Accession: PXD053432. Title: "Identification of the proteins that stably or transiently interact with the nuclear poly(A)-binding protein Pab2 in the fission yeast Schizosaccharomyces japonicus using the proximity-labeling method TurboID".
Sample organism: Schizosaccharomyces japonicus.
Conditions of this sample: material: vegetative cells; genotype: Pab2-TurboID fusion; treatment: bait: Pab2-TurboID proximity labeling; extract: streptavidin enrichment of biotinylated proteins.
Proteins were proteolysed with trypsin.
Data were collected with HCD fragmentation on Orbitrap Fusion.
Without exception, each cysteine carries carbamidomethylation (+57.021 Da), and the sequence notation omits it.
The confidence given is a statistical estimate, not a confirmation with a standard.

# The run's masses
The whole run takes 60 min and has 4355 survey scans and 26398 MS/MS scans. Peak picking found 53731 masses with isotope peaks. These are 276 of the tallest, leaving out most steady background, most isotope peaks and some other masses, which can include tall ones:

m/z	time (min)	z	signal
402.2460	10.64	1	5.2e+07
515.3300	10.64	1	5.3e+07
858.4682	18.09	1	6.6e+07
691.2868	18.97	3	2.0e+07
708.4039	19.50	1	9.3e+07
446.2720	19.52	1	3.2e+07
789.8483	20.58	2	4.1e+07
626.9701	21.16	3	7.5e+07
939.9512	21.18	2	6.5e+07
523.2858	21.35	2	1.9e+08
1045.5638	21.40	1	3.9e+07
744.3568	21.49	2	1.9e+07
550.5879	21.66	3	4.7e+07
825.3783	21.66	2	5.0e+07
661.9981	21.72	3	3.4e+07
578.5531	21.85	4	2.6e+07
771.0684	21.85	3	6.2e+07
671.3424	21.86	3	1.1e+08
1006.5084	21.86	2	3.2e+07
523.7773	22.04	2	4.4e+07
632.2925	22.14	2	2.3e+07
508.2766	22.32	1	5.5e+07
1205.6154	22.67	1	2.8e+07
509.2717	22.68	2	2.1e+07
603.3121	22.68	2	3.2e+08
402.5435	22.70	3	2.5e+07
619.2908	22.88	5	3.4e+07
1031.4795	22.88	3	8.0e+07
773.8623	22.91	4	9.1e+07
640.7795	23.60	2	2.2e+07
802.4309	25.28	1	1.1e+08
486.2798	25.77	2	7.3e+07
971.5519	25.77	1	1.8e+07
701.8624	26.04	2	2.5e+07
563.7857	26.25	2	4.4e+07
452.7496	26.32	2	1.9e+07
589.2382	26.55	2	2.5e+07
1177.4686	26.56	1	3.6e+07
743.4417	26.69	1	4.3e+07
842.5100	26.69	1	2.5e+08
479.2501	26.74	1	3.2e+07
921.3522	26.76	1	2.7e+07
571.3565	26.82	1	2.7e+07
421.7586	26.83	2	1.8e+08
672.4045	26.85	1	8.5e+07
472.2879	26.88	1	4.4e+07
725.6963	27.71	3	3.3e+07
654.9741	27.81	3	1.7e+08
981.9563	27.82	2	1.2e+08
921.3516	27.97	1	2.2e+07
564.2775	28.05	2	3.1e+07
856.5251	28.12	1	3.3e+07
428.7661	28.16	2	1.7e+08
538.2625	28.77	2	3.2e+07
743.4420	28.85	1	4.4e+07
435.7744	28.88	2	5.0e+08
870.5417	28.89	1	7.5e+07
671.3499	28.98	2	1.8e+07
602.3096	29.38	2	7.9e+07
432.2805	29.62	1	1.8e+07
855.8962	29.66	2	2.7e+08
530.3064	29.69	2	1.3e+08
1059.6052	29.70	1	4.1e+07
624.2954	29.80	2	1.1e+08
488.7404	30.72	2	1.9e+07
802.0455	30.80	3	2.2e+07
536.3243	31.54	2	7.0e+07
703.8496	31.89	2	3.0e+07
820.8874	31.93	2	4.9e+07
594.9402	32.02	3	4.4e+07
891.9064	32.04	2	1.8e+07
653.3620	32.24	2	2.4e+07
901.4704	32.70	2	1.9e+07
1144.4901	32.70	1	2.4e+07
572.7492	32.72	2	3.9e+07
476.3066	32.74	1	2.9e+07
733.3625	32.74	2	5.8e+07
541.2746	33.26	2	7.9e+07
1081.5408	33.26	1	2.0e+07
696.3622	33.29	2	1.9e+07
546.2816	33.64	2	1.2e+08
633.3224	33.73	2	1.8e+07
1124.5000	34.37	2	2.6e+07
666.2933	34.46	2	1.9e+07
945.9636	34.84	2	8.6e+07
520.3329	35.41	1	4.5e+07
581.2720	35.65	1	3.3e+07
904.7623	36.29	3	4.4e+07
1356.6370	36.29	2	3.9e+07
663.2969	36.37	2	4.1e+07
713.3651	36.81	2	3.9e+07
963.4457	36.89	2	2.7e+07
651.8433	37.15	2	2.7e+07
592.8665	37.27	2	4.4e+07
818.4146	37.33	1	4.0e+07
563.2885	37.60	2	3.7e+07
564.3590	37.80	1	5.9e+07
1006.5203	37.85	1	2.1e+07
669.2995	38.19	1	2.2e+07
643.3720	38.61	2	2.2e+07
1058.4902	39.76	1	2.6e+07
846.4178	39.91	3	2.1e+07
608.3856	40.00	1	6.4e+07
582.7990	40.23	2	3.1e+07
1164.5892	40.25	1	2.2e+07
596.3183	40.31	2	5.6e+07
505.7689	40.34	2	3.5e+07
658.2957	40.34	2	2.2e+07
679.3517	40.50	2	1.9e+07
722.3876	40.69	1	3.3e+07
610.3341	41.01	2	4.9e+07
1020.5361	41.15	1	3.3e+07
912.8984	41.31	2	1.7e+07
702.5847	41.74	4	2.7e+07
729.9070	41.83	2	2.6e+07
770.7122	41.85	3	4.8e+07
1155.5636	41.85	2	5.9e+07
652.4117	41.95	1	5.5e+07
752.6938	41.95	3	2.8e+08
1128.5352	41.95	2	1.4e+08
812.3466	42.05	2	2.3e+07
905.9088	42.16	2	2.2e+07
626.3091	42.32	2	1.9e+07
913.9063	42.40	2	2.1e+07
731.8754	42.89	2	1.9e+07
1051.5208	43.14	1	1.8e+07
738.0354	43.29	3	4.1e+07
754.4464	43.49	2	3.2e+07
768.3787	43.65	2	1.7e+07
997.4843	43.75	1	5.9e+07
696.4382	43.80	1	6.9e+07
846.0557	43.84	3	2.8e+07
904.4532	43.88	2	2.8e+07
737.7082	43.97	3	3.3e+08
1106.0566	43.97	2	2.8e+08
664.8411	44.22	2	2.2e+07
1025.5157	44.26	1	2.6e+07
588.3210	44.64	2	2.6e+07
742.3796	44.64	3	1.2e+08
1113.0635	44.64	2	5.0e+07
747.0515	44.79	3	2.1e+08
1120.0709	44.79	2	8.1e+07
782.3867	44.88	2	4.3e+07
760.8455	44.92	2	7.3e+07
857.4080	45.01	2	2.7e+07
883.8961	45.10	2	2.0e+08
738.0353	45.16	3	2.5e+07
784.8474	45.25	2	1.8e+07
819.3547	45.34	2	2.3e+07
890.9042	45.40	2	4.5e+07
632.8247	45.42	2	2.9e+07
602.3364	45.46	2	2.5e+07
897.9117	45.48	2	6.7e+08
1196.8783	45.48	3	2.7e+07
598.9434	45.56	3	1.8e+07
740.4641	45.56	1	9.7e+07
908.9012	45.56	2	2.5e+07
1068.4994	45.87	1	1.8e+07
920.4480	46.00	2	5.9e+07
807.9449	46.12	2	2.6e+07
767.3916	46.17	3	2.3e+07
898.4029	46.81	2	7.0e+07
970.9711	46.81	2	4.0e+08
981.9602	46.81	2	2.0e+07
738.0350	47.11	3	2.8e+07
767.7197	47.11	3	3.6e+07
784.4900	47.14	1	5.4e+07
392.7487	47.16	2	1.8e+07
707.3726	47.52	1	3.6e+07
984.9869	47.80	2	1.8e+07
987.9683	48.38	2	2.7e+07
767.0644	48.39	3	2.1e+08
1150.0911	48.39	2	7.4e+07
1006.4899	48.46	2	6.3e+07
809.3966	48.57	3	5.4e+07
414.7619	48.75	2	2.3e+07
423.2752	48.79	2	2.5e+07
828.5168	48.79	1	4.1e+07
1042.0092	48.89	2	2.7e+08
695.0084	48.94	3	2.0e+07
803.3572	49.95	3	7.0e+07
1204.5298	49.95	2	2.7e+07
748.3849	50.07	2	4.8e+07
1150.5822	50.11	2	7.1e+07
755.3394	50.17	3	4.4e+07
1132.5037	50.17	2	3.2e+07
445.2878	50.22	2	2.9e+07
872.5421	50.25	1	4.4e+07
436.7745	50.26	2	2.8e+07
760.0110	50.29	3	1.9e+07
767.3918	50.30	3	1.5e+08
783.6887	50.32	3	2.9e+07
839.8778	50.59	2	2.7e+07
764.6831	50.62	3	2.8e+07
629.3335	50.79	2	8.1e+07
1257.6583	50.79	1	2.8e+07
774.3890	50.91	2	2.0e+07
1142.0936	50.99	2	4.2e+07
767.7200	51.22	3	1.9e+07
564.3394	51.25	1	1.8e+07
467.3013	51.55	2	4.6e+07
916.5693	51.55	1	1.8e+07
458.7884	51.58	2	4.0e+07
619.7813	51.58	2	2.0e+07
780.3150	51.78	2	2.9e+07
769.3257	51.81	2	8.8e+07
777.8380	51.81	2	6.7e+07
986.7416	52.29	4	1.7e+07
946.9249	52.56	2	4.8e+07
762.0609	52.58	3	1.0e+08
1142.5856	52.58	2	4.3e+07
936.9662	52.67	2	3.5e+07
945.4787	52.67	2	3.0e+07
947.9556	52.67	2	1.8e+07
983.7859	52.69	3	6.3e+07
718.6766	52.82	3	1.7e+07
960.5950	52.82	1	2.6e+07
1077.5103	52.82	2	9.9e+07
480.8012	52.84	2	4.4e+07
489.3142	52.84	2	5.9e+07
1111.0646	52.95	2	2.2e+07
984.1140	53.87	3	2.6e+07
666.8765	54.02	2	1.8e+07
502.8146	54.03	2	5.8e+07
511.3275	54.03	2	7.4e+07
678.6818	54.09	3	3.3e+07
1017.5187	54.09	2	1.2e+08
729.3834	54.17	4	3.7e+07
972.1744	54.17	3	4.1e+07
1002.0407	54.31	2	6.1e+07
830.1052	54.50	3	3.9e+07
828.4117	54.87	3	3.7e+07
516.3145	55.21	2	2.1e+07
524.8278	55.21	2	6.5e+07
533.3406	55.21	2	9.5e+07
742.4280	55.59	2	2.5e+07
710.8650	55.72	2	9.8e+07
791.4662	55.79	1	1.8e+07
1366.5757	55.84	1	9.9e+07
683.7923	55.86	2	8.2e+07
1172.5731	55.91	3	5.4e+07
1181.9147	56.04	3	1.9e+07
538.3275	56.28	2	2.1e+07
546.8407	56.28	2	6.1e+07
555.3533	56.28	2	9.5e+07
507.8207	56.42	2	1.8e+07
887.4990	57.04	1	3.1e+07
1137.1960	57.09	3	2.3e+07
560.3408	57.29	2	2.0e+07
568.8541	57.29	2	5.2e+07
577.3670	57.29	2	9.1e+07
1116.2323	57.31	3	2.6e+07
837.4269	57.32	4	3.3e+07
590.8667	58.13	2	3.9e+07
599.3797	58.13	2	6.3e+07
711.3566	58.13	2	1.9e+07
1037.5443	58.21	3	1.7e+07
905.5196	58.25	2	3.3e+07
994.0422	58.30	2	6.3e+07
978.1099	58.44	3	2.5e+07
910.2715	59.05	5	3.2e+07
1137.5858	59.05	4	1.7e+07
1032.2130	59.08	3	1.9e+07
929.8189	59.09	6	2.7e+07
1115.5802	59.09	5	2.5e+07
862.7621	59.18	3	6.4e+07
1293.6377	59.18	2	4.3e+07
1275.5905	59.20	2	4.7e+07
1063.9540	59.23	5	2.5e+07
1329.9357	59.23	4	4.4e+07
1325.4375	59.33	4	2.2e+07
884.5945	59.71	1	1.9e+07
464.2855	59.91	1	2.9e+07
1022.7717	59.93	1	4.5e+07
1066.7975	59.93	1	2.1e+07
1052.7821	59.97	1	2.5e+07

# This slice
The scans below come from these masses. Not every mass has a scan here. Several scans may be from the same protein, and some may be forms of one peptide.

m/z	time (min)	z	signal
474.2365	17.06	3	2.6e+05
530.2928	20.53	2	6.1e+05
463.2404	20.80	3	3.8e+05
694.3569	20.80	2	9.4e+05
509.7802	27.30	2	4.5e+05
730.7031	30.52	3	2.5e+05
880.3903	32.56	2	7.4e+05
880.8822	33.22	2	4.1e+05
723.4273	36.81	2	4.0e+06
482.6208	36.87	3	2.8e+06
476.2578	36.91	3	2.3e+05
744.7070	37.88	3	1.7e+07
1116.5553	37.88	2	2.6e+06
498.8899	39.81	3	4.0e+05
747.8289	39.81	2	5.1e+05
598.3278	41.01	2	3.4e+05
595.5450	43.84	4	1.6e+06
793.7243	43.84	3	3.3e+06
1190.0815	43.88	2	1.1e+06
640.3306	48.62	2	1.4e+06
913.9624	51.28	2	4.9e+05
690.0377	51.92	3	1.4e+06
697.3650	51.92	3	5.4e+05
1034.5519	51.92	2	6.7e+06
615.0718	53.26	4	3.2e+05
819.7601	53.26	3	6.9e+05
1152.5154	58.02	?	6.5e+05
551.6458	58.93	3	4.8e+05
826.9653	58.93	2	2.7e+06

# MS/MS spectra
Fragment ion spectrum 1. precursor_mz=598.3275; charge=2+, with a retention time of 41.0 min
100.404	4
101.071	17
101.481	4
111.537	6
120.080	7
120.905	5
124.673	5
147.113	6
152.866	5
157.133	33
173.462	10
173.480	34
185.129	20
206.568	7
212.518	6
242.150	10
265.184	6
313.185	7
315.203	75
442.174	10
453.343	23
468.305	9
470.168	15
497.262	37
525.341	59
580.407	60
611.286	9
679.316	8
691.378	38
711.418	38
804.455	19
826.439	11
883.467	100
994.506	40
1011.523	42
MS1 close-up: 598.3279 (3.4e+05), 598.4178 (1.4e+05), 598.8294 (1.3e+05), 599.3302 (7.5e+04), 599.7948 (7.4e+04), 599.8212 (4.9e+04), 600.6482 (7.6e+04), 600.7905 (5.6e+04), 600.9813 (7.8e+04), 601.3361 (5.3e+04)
Rank 1: ALQGDWPLPAK
Est. probability: 99%
From: alcohol dehydrogenase (SJAG_01414, B6K422)
Fragment annotation: imm. Q 101.071; y1 147.113; a2 157.133; b2 185.129; int. LQ 242.150; b3 313.185; y3 315.203; y9-H2O^2+ 497.262; y5 525.341; y6 711.418; y7 826.439; y8 883.467; y9-NH3 994.506; y9 1011.523

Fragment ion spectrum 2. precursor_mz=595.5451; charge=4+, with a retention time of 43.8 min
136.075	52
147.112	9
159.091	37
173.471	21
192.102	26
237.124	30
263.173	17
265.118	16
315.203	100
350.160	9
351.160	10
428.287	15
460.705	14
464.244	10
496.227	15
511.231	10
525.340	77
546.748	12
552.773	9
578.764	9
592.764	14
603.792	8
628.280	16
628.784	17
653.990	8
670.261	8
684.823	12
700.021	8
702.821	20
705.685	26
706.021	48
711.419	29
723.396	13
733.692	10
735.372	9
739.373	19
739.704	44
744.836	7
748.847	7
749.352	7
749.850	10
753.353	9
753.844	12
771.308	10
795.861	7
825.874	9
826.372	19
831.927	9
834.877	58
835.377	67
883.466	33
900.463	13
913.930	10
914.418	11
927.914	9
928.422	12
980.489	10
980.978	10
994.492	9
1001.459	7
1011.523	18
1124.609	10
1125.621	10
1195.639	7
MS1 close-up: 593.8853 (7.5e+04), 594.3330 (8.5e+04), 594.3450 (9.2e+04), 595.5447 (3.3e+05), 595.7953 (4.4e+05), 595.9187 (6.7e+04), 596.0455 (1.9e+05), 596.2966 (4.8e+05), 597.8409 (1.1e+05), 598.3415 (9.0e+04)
Compared with scan 1, this peptide measures about 1183.51 Da heavier. Shared peaks include that scan's y1, y3, y5, y6, y8 and y9.
Rank 1: YTGVCHTDLHALQGDWPLPAK
Est. probability: 99%
From: alcohol dehydrogenase (SJAG_01414, B6K422)
Fragment annotation: imm. Y 136.075; y1 147.112; imm. W 159.091; a2 237.124; y5^2+ 263.173; b2 265.118; y3 315.203; y4 428.287; y5 525.340; b10^2+ 592.764; b11^2+ 628.280; b11^2+ M+1 628.784; b12^2+ 684.823; y19^3+ 705.685; y19^3+ M+1 706.021; y6 711.419; y13^2+ 723.396; y20^3+ 739.373; y20^3+ M+1 739.704; b13^2+ 748.847; b13^2+ M+1 749.352; b13^2+ M+2 749.850; b15-H2O^2+ 825.874; b15-NH3^2+ 826.372; b15^2+ 834.877; b15^2+ M+1 835.377; y8 883.466; b16^2+ 927.914; b16^2+ M+1 928.422; y9-NH3 994.492; y9 1011.523; y10 1124.609; y10 M+1 1125.621; y11 1195.639

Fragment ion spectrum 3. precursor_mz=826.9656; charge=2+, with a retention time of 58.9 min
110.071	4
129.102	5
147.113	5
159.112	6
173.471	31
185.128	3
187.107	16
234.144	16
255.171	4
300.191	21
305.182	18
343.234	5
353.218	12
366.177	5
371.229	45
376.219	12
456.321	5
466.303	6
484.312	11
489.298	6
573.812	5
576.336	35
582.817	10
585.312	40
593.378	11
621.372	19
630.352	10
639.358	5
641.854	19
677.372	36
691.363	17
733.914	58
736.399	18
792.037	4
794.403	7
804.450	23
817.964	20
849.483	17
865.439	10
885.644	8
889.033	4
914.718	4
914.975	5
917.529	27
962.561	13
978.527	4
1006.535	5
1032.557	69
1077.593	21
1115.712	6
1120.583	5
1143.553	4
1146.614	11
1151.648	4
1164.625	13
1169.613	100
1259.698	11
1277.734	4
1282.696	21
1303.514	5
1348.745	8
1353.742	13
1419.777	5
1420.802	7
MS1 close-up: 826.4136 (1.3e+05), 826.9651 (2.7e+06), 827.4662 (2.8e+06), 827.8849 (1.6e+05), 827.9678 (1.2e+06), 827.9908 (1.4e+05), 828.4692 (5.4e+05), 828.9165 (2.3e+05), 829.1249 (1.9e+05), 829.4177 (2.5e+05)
Rank 1: SVIALHDLLDSLAASK
Est. probability: 99%
From: 19S proteasome regulatory subunit Rpn8 (rpn8, B6JWI6)
Fragment annotation: imm. H 110.071; y1-H2O 129.102; y1 147.113; a2 159.112; int. IA 185.128; b2 187.107; y2 234.144; b3 300.191; y3 305.182; a4 343.234; b4-H2O 353.218; int. LHD 366.177; b4 371.229; y4 376.219; a5 456.321; b5-H2O 466.303; b5 484.312; y5 489.298; b11-H2O^2+ 573.812; y6 576.336; b11^2+ 582.817; y11^2+ 585.312; a6 593.378; b6 621.372; b12-H2O^2+ 630.352; b12^2+ 639.358; y12^2+ 641.854; y13^2+ 677.372; y7 691.363; y14^2+ 733.914; b7 736.399; y8 804.450; parent-H2O^2+ 817.964; b8 849.483; y9 917.529; b9 962.561; y10 1032.557; b10 1077.593; b11-H2O 1146.614; b11 1164.625; y11 1169.613; b12-H2O 1259.698; y12 1282.696; b13 1348.745; y13 1353.742; b14 1419.777

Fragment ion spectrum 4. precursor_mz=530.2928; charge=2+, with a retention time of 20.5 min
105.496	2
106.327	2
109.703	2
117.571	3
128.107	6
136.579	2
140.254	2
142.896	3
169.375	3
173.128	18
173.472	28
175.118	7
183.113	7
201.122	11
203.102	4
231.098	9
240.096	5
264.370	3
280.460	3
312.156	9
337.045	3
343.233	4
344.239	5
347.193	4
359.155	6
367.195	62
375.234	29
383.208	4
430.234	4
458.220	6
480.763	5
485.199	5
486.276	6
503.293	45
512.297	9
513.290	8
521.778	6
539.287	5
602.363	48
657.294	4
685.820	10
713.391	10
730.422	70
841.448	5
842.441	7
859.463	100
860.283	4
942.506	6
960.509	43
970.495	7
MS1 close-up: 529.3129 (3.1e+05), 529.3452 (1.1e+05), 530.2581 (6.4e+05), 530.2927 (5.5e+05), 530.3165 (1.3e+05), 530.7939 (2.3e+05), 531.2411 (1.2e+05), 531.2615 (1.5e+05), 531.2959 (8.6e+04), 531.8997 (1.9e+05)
Rank 1: VTEQVQSLR
Est. probability: 99%
From: 19S proteasome regulatory subunit Rpn8 (rpn8, B6JWI6)
Fragment annotation: a2 173.128; y1 175.118; b2-H2O 183.113; b2 201.122; int. TE-CO 203.102; int. TE 231.098; b3-H2O 312.156; int. TEQ 359.155; y3 375.234; y7^2+ 430.234; b4 458.220; y8^2+ 480.763; y4 503.293; parent-NH3^2+ 521.778; b5-H2O 539.287; y5 602.363; y6-NH3 713.391; y6 730.422; y7-H2O 841.448; y7-NH3 842.441; y7 859.463; y8-H2O 942.506; y8 960.509

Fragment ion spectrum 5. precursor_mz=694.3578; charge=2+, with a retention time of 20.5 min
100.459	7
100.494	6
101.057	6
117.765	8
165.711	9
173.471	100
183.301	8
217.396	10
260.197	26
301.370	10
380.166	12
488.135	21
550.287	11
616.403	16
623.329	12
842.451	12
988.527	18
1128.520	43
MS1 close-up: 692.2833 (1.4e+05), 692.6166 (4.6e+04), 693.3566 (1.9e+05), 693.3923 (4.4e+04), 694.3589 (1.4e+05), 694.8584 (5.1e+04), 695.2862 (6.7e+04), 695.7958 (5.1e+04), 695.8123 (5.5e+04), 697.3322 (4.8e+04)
Rank 1: AAEQEQDKLDLK
Est. probability: 90%
From: 19S proteasome regulatory subunit Rpn8 (rpn8, B6JWI6)
Fragment annotation: y2 260.197; y9-NH3^2+ 550.287; y5 616.403; y10^2+ 623.329; y7-NH3 842.451; y8 988.527; b10 1128.520

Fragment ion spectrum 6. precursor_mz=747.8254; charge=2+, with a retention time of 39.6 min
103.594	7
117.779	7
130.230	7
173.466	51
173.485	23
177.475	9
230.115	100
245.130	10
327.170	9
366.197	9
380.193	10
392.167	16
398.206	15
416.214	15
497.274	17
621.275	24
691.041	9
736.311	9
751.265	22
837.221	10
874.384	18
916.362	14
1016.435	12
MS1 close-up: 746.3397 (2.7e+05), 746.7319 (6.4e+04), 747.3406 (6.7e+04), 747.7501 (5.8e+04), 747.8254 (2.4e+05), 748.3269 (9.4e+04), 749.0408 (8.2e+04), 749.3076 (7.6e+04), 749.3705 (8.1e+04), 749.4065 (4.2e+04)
Rank 1: ATTAAVDEDPFM[Oxidation]PN
Est. probability: 90%
From: 19S proteasome regulatory subunit Rpn8 (rpn8, B6JWI6)
Fragment annotation: y2 230.115; int. PF 245.130; b4-H2O 327.170; int. PFM[Oxidation] 392.167; b5-H2O 398.206; b5 416.214; b6-H2O 497.274; y5 621.275; y6 736.311; b9 874.384

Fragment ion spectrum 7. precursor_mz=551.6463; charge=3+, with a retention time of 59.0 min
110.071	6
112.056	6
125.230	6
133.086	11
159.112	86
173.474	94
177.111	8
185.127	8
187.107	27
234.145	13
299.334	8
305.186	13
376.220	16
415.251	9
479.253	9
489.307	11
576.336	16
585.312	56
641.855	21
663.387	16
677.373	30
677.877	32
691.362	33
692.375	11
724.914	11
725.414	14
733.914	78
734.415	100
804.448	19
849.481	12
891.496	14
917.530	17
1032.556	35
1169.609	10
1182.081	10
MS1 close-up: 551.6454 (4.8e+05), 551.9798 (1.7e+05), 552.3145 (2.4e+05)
Same neutral mass as scan 3, in a different charge state and at about the same time. Recurring here: that scan's y8, y9, y10, y11, y11^2+, y12^2+, y13^2+ and y14^2+.
Rank 1: SVIALHDLLDSLAASK
Est. probability: 99%
From: 19S proteasome regulatory subunit Rpn8 (rpn8, B6JWI6)
Fragment annotation: imm. H 110.071; a2 159.112; int. IA 185.127; b2 187.107; y2 234.145; y3 305.186; y4 376.220; y5 489.307; y6 576.336; y11^2+ 585.312; y12^2+ 641.855; y13^2+ 677.373; y13^2+ M+1 677.877; y7 691.362; y14-H2O^2+ 724.914; y14-H2O^2+ M+1 725.414; y14^2+ 733.914; y14^2+ M+1 734.415; y8 804.448; b8 849.481; y9 917.530; y10 1032.556; y11 1169.609

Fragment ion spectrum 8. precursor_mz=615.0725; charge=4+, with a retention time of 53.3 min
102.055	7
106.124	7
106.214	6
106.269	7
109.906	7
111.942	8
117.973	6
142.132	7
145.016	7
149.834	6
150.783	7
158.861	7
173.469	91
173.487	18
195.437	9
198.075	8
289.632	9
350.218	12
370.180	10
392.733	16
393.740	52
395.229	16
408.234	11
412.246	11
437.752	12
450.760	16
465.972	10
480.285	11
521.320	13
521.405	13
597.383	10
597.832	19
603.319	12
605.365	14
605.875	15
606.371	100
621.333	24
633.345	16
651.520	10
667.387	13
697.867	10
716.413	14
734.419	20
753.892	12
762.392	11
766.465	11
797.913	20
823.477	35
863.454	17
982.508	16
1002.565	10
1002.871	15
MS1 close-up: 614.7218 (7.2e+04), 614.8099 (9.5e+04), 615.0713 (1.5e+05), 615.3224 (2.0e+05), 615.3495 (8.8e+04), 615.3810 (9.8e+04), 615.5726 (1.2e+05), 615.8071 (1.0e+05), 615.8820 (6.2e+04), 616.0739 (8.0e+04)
Rank 1: VHLPSSIEAEEAEEIGVEHLLR
Est. probability: 99%
From: 19S proteasome regulatory subunit Rpn8 (rpn8, B6JWI6)
Fragment annotation: imm. E 102.055; b3 350.218; y7^2+ 412.246; y4-NH3 521.320; y10^2+ 597.832; b6-H2O 603.319; b6 621.333; y11^2+ 633.345; y5 667.387; y12^2+ 697.867; b7-H2O 716.413; b7 734.419; y13^2+ 762.392; y6 766.465; y14^2+ 797.913; y7 823.477; b8 863.454

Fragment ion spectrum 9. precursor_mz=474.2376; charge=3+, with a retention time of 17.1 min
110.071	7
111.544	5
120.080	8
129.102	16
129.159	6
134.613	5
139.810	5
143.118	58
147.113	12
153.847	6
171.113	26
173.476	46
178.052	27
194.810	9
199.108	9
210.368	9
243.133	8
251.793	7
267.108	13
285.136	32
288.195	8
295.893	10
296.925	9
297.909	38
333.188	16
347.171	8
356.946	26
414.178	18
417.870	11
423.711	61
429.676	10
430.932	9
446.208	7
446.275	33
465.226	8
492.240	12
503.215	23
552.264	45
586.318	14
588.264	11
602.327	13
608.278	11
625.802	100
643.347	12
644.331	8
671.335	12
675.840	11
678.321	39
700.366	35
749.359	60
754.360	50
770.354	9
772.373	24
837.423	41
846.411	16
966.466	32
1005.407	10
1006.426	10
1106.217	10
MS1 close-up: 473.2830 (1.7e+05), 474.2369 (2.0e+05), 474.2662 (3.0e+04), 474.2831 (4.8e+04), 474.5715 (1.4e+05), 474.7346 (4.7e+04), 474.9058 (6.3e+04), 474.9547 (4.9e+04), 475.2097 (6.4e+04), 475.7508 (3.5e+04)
Rank 1: AVFHEHGGPENVK
Est. probability: 99%
From: alcohol dehydrogenase (SJAG_01414, B6K422)
Fragment annotation: imm. H 110.071; imm. F 120.080; y1-H2O 129.102; a2 143.118; y1 147.113; b2 171.113; int. FHE 414.178; y10^2+ 552.264; y5 586.318; b11^2+ 588.264; y11^2+ 625.802; y6 643.347; y7 700.366; y8 837.423; y9 966.466

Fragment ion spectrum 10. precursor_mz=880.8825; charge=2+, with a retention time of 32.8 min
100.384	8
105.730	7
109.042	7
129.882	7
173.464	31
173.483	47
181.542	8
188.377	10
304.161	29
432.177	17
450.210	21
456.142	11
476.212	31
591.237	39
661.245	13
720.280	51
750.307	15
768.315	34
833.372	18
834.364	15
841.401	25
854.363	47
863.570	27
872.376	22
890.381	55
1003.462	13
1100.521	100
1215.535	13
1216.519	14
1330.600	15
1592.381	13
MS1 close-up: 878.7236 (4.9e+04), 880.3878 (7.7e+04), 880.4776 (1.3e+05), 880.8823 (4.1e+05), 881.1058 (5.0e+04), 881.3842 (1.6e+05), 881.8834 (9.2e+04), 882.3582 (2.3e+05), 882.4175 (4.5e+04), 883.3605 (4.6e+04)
Rank 1: TSNENDPLGLEN[Deamidated]GDER
Est. probability: 99%
From: 19S proteasome regulatory subunit Rpn8 (rpn8, B6JWI6)
Fragment annotation: y2 304.161; b4 432.177; y4 476.212; y5 591.237; b6 661.245; y6 720.280; y7 833.372; b8-NH3 854.363; parent-NH3^2+ 872.376; y8 890.381; y9 1003.462; y10 1100.521; y11 1215.535

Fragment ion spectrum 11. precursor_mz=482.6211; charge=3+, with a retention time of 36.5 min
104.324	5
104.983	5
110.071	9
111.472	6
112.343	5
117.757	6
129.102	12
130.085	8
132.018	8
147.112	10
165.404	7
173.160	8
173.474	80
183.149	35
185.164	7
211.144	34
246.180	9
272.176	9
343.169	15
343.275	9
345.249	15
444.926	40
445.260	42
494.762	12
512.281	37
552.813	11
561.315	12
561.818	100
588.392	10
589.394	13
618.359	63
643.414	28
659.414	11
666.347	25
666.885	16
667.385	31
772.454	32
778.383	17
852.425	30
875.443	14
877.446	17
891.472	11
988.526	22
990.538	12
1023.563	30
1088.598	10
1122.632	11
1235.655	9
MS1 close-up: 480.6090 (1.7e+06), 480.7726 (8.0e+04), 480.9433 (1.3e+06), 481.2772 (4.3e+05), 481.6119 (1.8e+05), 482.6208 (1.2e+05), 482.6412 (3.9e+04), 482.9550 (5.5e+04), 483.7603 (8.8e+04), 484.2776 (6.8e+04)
Rank 1: LPLVGGHEGAGIVVK
Est. probability: 99%
From: alcohol dehydrogenase (SJAG_01414, B6K422)
Fragment annotation: imm. H 110.071; y1-H2O 129.102; y1-NH3 130.085; y1 147.112; a2 183.149; b2 211.144; y2 246.180; y3 345.249; y14^3+ 444.926; y14^3+ M+1 445.260; b11^2+ 494.762; y11^2+ 512.281; y12-H2O^2+ 552.813; int. PLVGGH 561.315; y12^2+ 561.818; y13^2+ 618.359; y7 643.414; y14^2+ 666.885; y8 772.454; b11 988.526; y11 1023.563; y12 1122.632

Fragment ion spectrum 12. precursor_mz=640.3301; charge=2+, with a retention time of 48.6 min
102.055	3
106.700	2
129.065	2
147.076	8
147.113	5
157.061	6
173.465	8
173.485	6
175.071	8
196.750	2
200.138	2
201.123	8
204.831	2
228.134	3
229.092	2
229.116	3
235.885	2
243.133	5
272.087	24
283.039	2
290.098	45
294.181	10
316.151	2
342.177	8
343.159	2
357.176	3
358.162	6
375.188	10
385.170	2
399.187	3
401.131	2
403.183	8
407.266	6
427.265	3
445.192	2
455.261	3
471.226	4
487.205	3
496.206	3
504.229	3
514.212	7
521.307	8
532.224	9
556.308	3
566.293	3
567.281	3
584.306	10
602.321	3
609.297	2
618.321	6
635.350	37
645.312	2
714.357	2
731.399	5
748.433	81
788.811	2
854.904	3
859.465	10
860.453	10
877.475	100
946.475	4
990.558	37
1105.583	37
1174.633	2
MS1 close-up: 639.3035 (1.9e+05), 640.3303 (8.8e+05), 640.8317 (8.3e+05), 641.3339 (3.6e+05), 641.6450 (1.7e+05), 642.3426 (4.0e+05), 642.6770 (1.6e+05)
Rank 1: SSDLEINNLFK
Est. probability: 99%
From: 19S proteasome regulatory subunit Rpn8 (rpn8, B6JWI6)
Fragment annotation: imm. E 102.055; a2 147.076; y1 147.113; b2-H2O 157.061; b2 175.071; int. IN-CO 200.138; int. DL-CO 201.123; int. IN 228.134; int. NN 229.092; int. DL 229.116; int. LE 243.133; b3-H2O 272.087; b3 290.098; y2 294.181; int. SDL 316.151; int. INN 342.177; int. EIN 357.176; int. DLE 358.162; a4 375.188; b4-H2O 385.170; b4 403.183; y3 407.266; int. SDLE 445.192; int. INNL 455.261; a5 504.229; b5-H2O 514.212; y4 521.307; b5 532.224; y5-NH3 618.321; y5 635.350; b6 645.312; y6 748.433; y7-H2O 859.465; y7-NH3 860.453; y7 877.475; y8 990.558; y9 1105.583

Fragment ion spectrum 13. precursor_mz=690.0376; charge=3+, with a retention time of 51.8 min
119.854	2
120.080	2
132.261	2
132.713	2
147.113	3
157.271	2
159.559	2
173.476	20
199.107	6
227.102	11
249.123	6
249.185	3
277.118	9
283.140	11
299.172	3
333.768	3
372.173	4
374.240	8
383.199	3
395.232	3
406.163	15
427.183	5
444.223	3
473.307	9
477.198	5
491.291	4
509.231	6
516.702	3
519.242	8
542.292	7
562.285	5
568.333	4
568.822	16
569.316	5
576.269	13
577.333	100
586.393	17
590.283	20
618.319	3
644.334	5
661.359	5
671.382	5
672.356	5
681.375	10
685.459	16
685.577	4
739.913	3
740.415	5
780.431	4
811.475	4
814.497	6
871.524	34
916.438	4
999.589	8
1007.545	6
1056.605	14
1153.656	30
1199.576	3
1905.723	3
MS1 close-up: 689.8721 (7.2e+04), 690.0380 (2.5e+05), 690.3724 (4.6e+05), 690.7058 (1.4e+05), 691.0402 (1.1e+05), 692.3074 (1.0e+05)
Rank 1: FEEIAVPEPGQGEVLVNIK
Est. probability: 99%
From: alcohol dehydrogenase (SJAG_01414, B6K422)
Fragment annotation: imm. F 120.080; y1 147.113; int. PE-CO 199.107; int. PE 227.102; a2 249.123; b2 277.118; int. PGQ 283.140; int. EEI 372.173; y3 374.240; b3 406.163; y4 473.307; y9-H2O^2+ 491.291; int. PEPGQ 509.231; b4 519.242; a5 562.285; y11-H2O^2+ 568.333; y11-NH3^2+ 568.822; y11^2+ 577.333; y5 586.393; b5 590.283; y13-H2O^2+ 681.375; y6 685.459; y14^2+ 739.913; y14^2+ M+1 740.415; y7 814.497; y8 871.524; y9 999.589; y10 1056.605; y11 1153.656

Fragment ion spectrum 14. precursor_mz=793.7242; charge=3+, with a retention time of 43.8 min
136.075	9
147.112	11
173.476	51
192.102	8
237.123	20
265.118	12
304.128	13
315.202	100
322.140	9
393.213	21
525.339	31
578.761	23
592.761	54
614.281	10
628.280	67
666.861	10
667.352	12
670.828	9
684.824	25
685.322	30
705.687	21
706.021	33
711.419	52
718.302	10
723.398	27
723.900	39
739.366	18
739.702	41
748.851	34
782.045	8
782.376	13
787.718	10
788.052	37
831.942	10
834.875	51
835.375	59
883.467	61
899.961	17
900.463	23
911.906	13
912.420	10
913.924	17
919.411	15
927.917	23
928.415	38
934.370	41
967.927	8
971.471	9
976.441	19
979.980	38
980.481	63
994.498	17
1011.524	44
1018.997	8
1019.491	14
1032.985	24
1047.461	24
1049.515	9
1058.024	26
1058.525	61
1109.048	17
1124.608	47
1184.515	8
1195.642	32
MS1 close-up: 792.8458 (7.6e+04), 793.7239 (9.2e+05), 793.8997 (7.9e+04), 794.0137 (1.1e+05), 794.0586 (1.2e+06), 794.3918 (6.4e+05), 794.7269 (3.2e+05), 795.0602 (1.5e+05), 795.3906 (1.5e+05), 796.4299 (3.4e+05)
Same neutral mass as scan 2, at another charge and at about the same time. The peaks in common include scan 2's y6, y8, y9, y10, y11, y13^2+, y19^3+ and y20^3+.
Rank 1: YTGVCHTDLHALQGDWPLPAK
Est. probability: 99%
From: alcohol dehydrogenase (SJAG_01414, B6K422)
Fragment annotation: imm. Y 136.075; y1 147.112; a2 237.123; b2 265.118; b3-H2O 304.128; y3 315.202; b3 322.140; y5 525.339; b10^2+ 592.761; b11^2+ 628.280; y12^2+ 666.861; b12^2+ 684.824; b12^2+ M+1 685.322; y19^3+ 705.687; y19^3+ M+1 706.021; y6 711.419; b6 718.302; y13^2+ 723.398; y13^2+ M+1 723.900; y20^3+ 739.366; y20^3+ M+1 739.702; b13^2+ 748.851; parent-H2O^3+ 787.718; parent-NH3^3+ 788.052; b15^2+ 834.875; b15^2+ M+1 835.375; y8 883.467; y16^2+ 899.961; y16^2+ M+1 900.463; b16^2+ 927.917; b16^2+ M+1 928.415; b8 934.370; b17-NH3^2+ 967.927; y17-NH3^2+ 971.471; b17^2+ 976.441; y17^2+ 979.980; y17^2+ M+1 980.481; y9-NH3 994.498; y9 1011.524; b18^2+ 1032.985; b9 1047.461; y19-NH3^2+ 1049.515; y19^2+ 1058.024; y19^2+ M+1 1058.525; y10 1124.608; b10 1184.515; y11 1195.642

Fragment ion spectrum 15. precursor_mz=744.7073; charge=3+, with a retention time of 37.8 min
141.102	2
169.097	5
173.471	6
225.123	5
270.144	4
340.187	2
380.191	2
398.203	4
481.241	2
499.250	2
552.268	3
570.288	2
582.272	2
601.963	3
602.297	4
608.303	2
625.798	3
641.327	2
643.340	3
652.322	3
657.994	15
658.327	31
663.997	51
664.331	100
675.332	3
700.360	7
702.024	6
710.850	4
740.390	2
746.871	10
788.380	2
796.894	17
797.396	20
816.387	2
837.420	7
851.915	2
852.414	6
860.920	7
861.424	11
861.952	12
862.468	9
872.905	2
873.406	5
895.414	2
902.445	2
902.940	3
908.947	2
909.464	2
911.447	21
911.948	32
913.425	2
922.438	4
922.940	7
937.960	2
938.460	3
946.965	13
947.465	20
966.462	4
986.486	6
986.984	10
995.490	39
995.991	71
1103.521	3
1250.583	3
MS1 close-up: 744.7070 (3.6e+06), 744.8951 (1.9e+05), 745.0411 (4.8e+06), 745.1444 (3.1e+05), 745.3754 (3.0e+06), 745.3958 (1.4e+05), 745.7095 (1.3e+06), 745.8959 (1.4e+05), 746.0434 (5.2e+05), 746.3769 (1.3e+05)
Compared with scan 9, the neutral mass is about 811.41 Da heavier. Shared peaks include that scan's y6, y7, y8, y9, y10^2+ and y11^2+.
Rank 1: [Acetyl]-SIPATQTAAVFHEHGGPENVK
Est. probability: 99%
From: alcohol dehydrogenase (SJAG_01414, B6K422)
Fragment annotation: b2-H2O 225.123; int. PAT 270.144; b3 340.187; int. PATQ 398.203; int. PATQT 499.250; y10^2+ 552.268; int. PATQTA 570.288; y11^2+ 625.798; y6 643.340; y19^3+ 663.997; y19^3+ M+1 664.331; y12^2+ 675.332; y7 700.360; y13^2+ 710.850; y15-NH3^2+ 788.380; y15^2+ 796.894; y15^2+ M+1 797.396; y8 837.420; y16-H2O^2+ 851.915; y16-NH3^2+ 852.414; y16^2+ 860.920; y16^2+ M+1 861.424; y17-H2O^2+ 902.445; y17-NH3^2+ 902.940; y17^2+ 911.447; y17^2+ M+1 911.948; y18-H2O^2+ 937.960; y18-NH3^2+ 938.460; y18^2+ 946.965; y18^2+ M+1 947.465; y9 966.462; y19-H2O^2+ 986.486; y19-NH3^2+ 986.984; y19^2+ 995.490; y19^2+ M+1 995.991; y10 1103.521; y11 1250.583

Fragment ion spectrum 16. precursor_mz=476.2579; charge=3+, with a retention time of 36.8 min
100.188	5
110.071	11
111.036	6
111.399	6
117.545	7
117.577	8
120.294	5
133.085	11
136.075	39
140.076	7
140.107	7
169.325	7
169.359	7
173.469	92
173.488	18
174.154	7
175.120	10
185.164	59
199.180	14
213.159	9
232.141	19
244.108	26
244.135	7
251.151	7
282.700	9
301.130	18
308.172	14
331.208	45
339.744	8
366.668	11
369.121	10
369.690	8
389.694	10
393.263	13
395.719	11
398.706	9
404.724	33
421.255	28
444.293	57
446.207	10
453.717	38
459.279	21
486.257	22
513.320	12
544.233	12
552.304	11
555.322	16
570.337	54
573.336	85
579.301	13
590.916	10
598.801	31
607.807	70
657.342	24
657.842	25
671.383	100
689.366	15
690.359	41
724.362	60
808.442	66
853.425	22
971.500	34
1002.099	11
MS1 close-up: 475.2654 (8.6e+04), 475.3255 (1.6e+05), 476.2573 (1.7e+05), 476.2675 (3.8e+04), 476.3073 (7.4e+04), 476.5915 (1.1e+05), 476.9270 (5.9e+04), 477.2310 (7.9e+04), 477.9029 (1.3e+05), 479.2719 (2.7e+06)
Rank 1: LVGWYHTGPQLR
Est. probability: 99%
From: 19S proteasome regulatory subunit Rpn8 (rpn8, B6JWI6)
Fragment annotation: imm. H 110.071; imm. Y 136.075; y1 175.120; a2 185.164; b2 213.159; int. GW 244.108; int. YH 301.130; b6-H2O^2+ 369.690; y7-H2O^2+ 395.719; y7^2+ 404.724; y8^2+ 486.257; y4 513.320; int. GWYH 544.233; y5 570.337; y9^2+ 579.301; y10-H2O^2+ 598.801; y10^2+ 607.807; y11^2+ 657.342; y11^2+ M+1 657.842; y6 671.383; y7 808.442; y8 971.500

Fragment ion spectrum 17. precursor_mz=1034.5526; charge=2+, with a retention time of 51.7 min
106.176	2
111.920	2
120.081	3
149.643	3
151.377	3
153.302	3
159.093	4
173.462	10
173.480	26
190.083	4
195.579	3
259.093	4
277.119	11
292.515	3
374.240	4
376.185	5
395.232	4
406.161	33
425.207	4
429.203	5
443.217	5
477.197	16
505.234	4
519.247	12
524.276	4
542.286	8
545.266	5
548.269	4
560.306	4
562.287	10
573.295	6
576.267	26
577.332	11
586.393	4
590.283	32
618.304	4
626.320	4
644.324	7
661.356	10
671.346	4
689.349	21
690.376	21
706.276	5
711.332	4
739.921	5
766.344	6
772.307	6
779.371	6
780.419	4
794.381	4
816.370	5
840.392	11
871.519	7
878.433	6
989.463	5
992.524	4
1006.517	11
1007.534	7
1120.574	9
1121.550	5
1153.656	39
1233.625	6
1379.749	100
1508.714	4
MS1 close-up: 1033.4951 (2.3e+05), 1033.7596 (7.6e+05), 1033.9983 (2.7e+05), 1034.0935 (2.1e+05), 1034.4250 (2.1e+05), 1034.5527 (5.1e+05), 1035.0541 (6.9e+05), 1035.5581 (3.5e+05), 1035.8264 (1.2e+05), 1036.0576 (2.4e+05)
Same neutral mass as scan 13, at another charge and at about the same time. Shared peaks include scan 13's b4, b5, y3, y5, y8, y11, y11^2+ and y14^2+.
Rank 1: FEEIAVPEPGQGEVLVNIK
Est. probability: 99%
From: alcohol dehydrogenase (SJAG_01414, B6K422)
Fragment annotation: imm. F 120.081; int. EE 259.093; b2 277.119; y3 374.240; b3 406.161; int. EEIA 443.217; b4 519.247; a5 562.287; y11^2+ 577.332; y5 586.393; b5 590.283; a6 661.356; b6-H2O 671.346; b6 689.349; y13^2+ 690.376; y14^2+ 739.921; y8 871.519; y11 1153.656; y13 1379.749

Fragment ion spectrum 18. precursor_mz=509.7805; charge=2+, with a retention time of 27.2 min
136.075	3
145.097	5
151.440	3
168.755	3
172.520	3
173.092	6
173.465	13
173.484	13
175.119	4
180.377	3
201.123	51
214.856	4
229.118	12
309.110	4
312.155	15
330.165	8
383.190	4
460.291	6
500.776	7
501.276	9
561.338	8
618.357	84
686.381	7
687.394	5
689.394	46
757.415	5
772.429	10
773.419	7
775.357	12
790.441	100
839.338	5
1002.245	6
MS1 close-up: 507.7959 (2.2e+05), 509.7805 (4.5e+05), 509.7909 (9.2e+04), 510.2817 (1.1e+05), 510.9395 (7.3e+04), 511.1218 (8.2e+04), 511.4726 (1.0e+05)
Rank 1: DITAGTLATR
Est. probability: 99%
From: 19S proteasome regulatory subunit Rpn8 (rpn8, B6JWI6)
Fragment annotation: int. TA-CO 145.097; int. TA 173.092; y1 175.119; a2 201.123; b2 229.118; b3-H2O 312.155; b3 330.165; b4-H2O 383.190; y4 460.291; parent-H2O^2+ 500.776; y5 561.338; y6 618.357; y7 689.394; y8-H2O 772.429; y8-NH3 773.419; y8 790.441

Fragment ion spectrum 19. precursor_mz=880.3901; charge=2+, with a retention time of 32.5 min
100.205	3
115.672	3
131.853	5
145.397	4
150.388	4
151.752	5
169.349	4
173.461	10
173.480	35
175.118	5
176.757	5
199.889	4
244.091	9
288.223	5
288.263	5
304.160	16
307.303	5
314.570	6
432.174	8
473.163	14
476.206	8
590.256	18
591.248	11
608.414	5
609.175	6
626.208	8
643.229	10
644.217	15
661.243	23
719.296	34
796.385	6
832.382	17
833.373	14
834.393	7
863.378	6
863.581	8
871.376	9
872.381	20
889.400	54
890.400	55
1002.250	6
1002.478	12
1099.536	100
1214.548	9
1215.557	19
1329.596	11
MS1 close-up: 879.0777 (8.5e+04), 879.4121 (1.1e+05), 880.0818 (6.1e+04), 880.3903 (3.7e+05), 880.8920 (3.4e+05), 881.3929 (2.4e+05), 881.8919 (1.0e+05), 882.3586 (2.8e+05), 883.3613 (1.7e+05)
Compared with scan 10, this peptide measures about 0.98 Da lighter. The peaks in common include that scan's b4, b6, y2 and y4. Shifted by that mass: scan 10's y5 to 590.256, y6 to 719.296, y7 to 832.382, y8 to 889.400, y9 to 1002.478.
Rank 1: TSNENDPLGLENGDER
Est. probability: 99%
From: 19S proteasome regulatory subunit Rpn8 (rpn8, B6JWI6)
Fragment annotation: y1 175.118; int. NE 244.091; y2 304.160; b4 432.174; int. NEND 473.163; y4 476.206; y5 590.256; b6-H2O 643.229; b6-NH3 644.217; b6 661.243; y6 719.296; y7 832.382; b8 871.376; y8-NH3 872.381; y8 889.400; y8 M+1 890.400; y9 1002.478; y10 1099.536; y11 1214.548

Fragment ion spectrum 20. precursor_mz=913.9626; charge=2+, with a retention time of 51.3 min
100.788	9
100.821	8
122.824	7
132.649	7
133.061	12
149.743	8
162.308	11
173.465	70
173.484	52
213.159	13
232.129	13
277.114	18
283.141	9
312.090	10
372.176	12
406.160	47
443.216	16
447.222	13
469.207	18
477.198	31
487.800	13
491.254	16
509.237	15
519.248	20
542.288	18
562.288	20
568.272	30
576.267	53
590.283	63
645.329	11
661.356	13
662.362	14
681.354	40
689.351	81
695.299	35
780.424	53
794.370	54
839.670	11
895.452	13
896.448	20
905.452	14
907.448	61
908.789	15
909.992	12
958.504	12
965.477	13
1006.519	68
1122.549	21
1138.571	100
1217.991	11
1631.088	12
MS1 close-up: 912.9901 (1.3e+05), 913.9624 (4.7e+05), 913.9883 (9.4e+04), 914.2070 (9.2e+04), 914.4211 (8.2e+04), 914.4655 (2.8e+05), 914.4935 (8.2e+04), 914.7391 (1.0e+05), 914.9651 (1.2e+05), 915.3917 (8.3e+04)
Compared with scan 17, this peptide measures about 241.18 Da lighter. Recurring here: scan 17's b2, b3, b4, b5 and b6. Moved by the same mass: scan 17's y3 to 133.061 (y1 here), y13 to 1138.571 (y11 here).
Rank 1: FEEIAVPEPGQGEVLVN
Est. probability: 90%
From: alcohol dehydrogenase (SJAG_01414, B6K422)
Fragment annotation: y1 133.061; y2 232.129; b2 277.114; int. PGQ 283.141; int. EEI 372.176; b3 406.160; int. EEIA 443.216; int. PGQGE 469.207; a4 491.254; int. PEPGQ 509.237; b4 519.248; a5 562.288; int. PGQGEV 568.272; b5 590.283; a6 661.356; b6 689.351; y9-NH3 895.452; parent-NH3^2+ 905.452; y11 1138.571

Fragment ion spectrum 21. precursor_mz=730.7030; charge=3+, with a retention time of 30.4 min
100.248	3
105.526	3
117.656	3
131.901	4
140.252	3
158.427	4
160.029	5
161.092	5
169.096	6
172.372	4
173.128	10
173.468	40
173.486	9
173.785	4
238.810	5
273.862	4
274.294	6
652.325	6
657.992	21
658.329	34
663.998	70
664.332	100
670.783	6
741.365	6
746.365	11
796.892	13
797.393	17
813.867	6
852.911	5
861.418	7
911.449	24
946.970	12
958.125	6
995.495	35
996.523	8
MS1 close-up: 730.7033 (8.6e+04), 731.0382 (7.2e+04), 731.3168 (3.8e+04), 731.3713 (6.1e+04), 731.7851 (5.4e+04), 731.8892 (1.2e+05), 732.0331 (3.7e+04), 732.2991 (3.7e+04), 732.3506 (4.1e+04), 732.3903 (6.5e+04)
Relative to scan 15, this peptide measures about 42.01 Da lighter. The peaks in common include scan 15's y15^2+, y17^2+, y18^2+, y19^2+ and y19^3+.
Rank 1: SIPATQTAAVFHEHGGPENVK
Est. probability: 90%
From: alcohol dehydrogenase (SJAG_01414, B6K422)
Fragment annotation: a2 173.128; y19^3+ 663.998; y19^3+ M+1 664.332; y14^2+ 746.365; y15^2+ 796.892; y15^2+ M+1 797.393; y17^2+ 911.449; y18^2+ 946.970; y19^2+ 995.495

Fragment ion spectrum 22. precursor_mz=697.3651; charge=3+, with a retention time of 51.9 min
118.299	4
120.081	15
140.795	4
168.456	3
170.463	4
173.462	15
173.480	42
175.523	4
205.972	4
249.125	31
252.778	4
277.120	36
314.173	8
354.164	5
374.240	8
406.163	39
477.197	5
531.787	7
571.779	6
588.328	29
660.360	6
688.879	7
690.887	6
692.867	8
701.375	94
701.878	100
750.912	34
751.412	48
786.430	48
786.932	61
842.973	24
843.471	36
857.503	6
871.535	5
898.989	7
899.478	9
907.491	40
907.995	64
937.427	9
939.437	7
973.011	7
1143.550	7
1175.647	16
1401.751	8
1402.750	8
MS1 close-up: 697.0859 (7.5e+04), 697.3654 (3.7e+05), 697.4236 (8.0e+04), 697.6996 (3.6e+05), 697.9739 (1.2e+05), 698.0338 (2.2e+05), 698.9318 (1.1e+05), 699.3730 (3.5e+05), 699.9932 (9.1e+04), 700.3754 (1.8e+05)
Rank 1: FEEIAVPEPGQGEVLVNIK plus a sodium ion in place of a proton (+21.982 Da), site not determined
Est. probability: 40%
Close rivals: anything else, probability 60%
From: alcohol dehydrogenase (SJAG_01414, B6K422), if the peptide is right
Fragment annotation: imm. F 120.081; a2 249.125; b2 277.120; int. EIA 314.173; y3 374.240; b3 406.163; y11^2+ 588.328; y13-NH3^2+ 692.867; y13^2+ 701.375; y13^2+ M+1 701.878; y14^2+ 750.912; y14^2+ M+1 751.412; y15^2+ 786.430; y15^2+ M+1 786.932; y16^2+ 842.973; y16^2+ M+1 843.471; y17-NH3^2+ 898.989; y17^2+ 907.491; y17^2+ M+1 907.995; y11 1175.647; y13 1401.751; y13 M+1 1402.750

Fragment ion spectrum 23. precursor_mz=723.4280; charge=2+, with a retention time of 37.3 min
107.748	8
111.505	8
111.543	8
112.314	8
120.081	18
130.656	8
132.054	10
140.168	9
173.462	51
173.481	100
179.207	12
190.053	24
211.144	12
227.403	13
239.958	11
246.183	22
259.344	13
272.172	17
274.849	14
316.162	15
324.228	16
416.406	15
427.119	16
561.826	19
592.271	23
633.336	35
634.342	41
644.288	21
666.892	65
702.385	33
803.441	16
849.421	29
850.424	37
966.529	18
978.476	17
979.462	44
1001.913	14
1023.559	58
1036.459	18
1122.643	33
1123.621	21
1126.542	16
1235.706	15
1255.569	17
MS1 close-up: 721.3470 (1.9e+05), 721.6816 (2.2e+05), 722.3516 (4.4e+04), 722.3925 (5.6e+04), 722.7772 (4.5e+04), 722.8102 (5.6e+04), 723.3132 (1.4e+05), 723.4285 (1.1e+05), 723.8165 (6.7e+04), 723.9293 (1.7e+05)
The same neutral mass as scan 11, in a different charge state. The peaks in common include scan 11's b2, y2, y11, y12, y12^2+ and y14^2+.
Rank 1: LPLVGGHEGAGIVVK
Est. probability: 99%
From: alcohol dehydrogenase (SJAG_01414, B6K422)
Fragment annotation: b2 211.144; y2 246.183; b3 324.228; y12^2+ 561.826; y14^2+ 666.892; b8 803.441; y10 966.529; y11 1023.559; y12 1122.643; y13 1235.706

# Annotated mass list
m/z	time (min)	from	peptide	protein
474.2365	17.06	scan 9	AVFHEHGGPENVK	alcohol dehydrogenase (B6K422)
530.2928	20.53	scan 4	VTEQVQSLR	rpn8
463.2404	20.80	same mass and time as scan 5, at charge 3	AAEQEQDKLDLK	rpn8
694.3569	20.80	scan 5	AAEQEQDKLDLK	rpn8
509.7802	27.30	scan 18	DITAGTLATR	rpn8
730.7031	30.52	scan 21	SIPATQTAAVFHEHGGPENVK	alcohol dehydrogenase (B6K422)
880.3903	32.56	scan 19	TSNENDPLGLENGDER	rpn8
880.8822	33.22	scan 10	TSNENDPLGLEN[Deamidated]GDER	rpn8
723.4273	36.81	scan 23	LPLVGGHEGAGIVVK	alcohol dehydrogenase (B6K422)
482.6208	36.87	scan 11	LPLVGGHEGAGIVVK	alcohol dehydrogenase (B6K422)
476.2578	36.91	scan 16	LVGWYHTGPQLR	rpn8
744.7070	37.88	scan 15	[Acetyl]-SIPATQTAAVFHEHGGPENVK	alcohol dehydrogenase (B6K422)
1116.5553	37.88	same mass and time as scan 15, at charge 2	[Acetyl]-SIPATQTAAVFHEHGGPENVK	alcohol dehydrogenase (B6K422)
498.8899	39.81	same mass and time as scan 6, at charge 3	ATTAAVDEDPFM[Oxidation]PN	rpn8
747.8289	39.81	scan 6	ATTAAVDEDPFM[Oxidation]PN	rpn8
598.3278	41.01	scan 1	ALQGDWPLPAK	alcohol dehydrogenase (B6K422)
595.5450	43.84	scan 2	YTGVCHTDLHALQGDWPLPAK	alcohol dehydrogenase (B6K422)
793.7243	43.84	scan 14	YTGVCHTDLHALQGDWPLPAK	alcohol dehydrogenase (B6K422)
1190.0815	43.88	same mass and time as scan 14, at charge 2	YTGVCHTDLHALQGDWPLPAK	alcohol dehydrogenase (B6K422)
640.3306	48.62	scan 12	SSDLEINNLFK	rpn8
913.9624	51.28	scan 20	FEEIAVPEPGQGEVLVN	alcohol dehydrogenase (B6K422)
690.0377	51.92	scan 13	FEEIAVPEPGQGEVLVNIK	alcohol dehydrogenase (B6K422)
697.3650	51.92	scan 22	FEEIAVPEPGQGEVLVNIK plus a sodium ion in place of a proton (+21.982 Da), site not determined (only a guess)	alcohol dehydrogenase (B6K422), if the peptide is right
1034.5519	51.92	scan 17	FEEIAVPEPGQGEVLVNIK	alcohol dehydrogenase (B6K422)
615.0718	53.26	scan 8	VHLPSSIEAEEAEEIGVEHLLR	rpn8
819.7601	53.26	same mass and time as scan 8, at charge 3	VHLPSSIEAEEAEEIGVEHLLR	rpn8
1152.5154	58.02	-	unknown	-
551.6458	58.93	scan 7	SVIALHDLLDSLAASK	rpn8
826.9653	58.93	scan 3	SVIALHDLLDSLAASK	rpn8

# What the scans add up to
- Scans 1, 2, 9, 11, 13, 14, 15, 17, 20, 21 and 23: 7 peptides of alcohol dehydrogenase (SJAG_01414, B6K422). These scans cover residues 2-77 of its 350 residues. Scan 22 may belong here too.
- Scans 3, 4, 5, 6, 7, 8, 10, 12, 16, 18 and 19: 9 peptides of 19S proteasome regulatory subunit Rpn8 (rpn8, B6JWI6). These scans cover residues 17-39, 82-103, 107-125, 169-184, 205-232 and 242-255 of its 255 residues.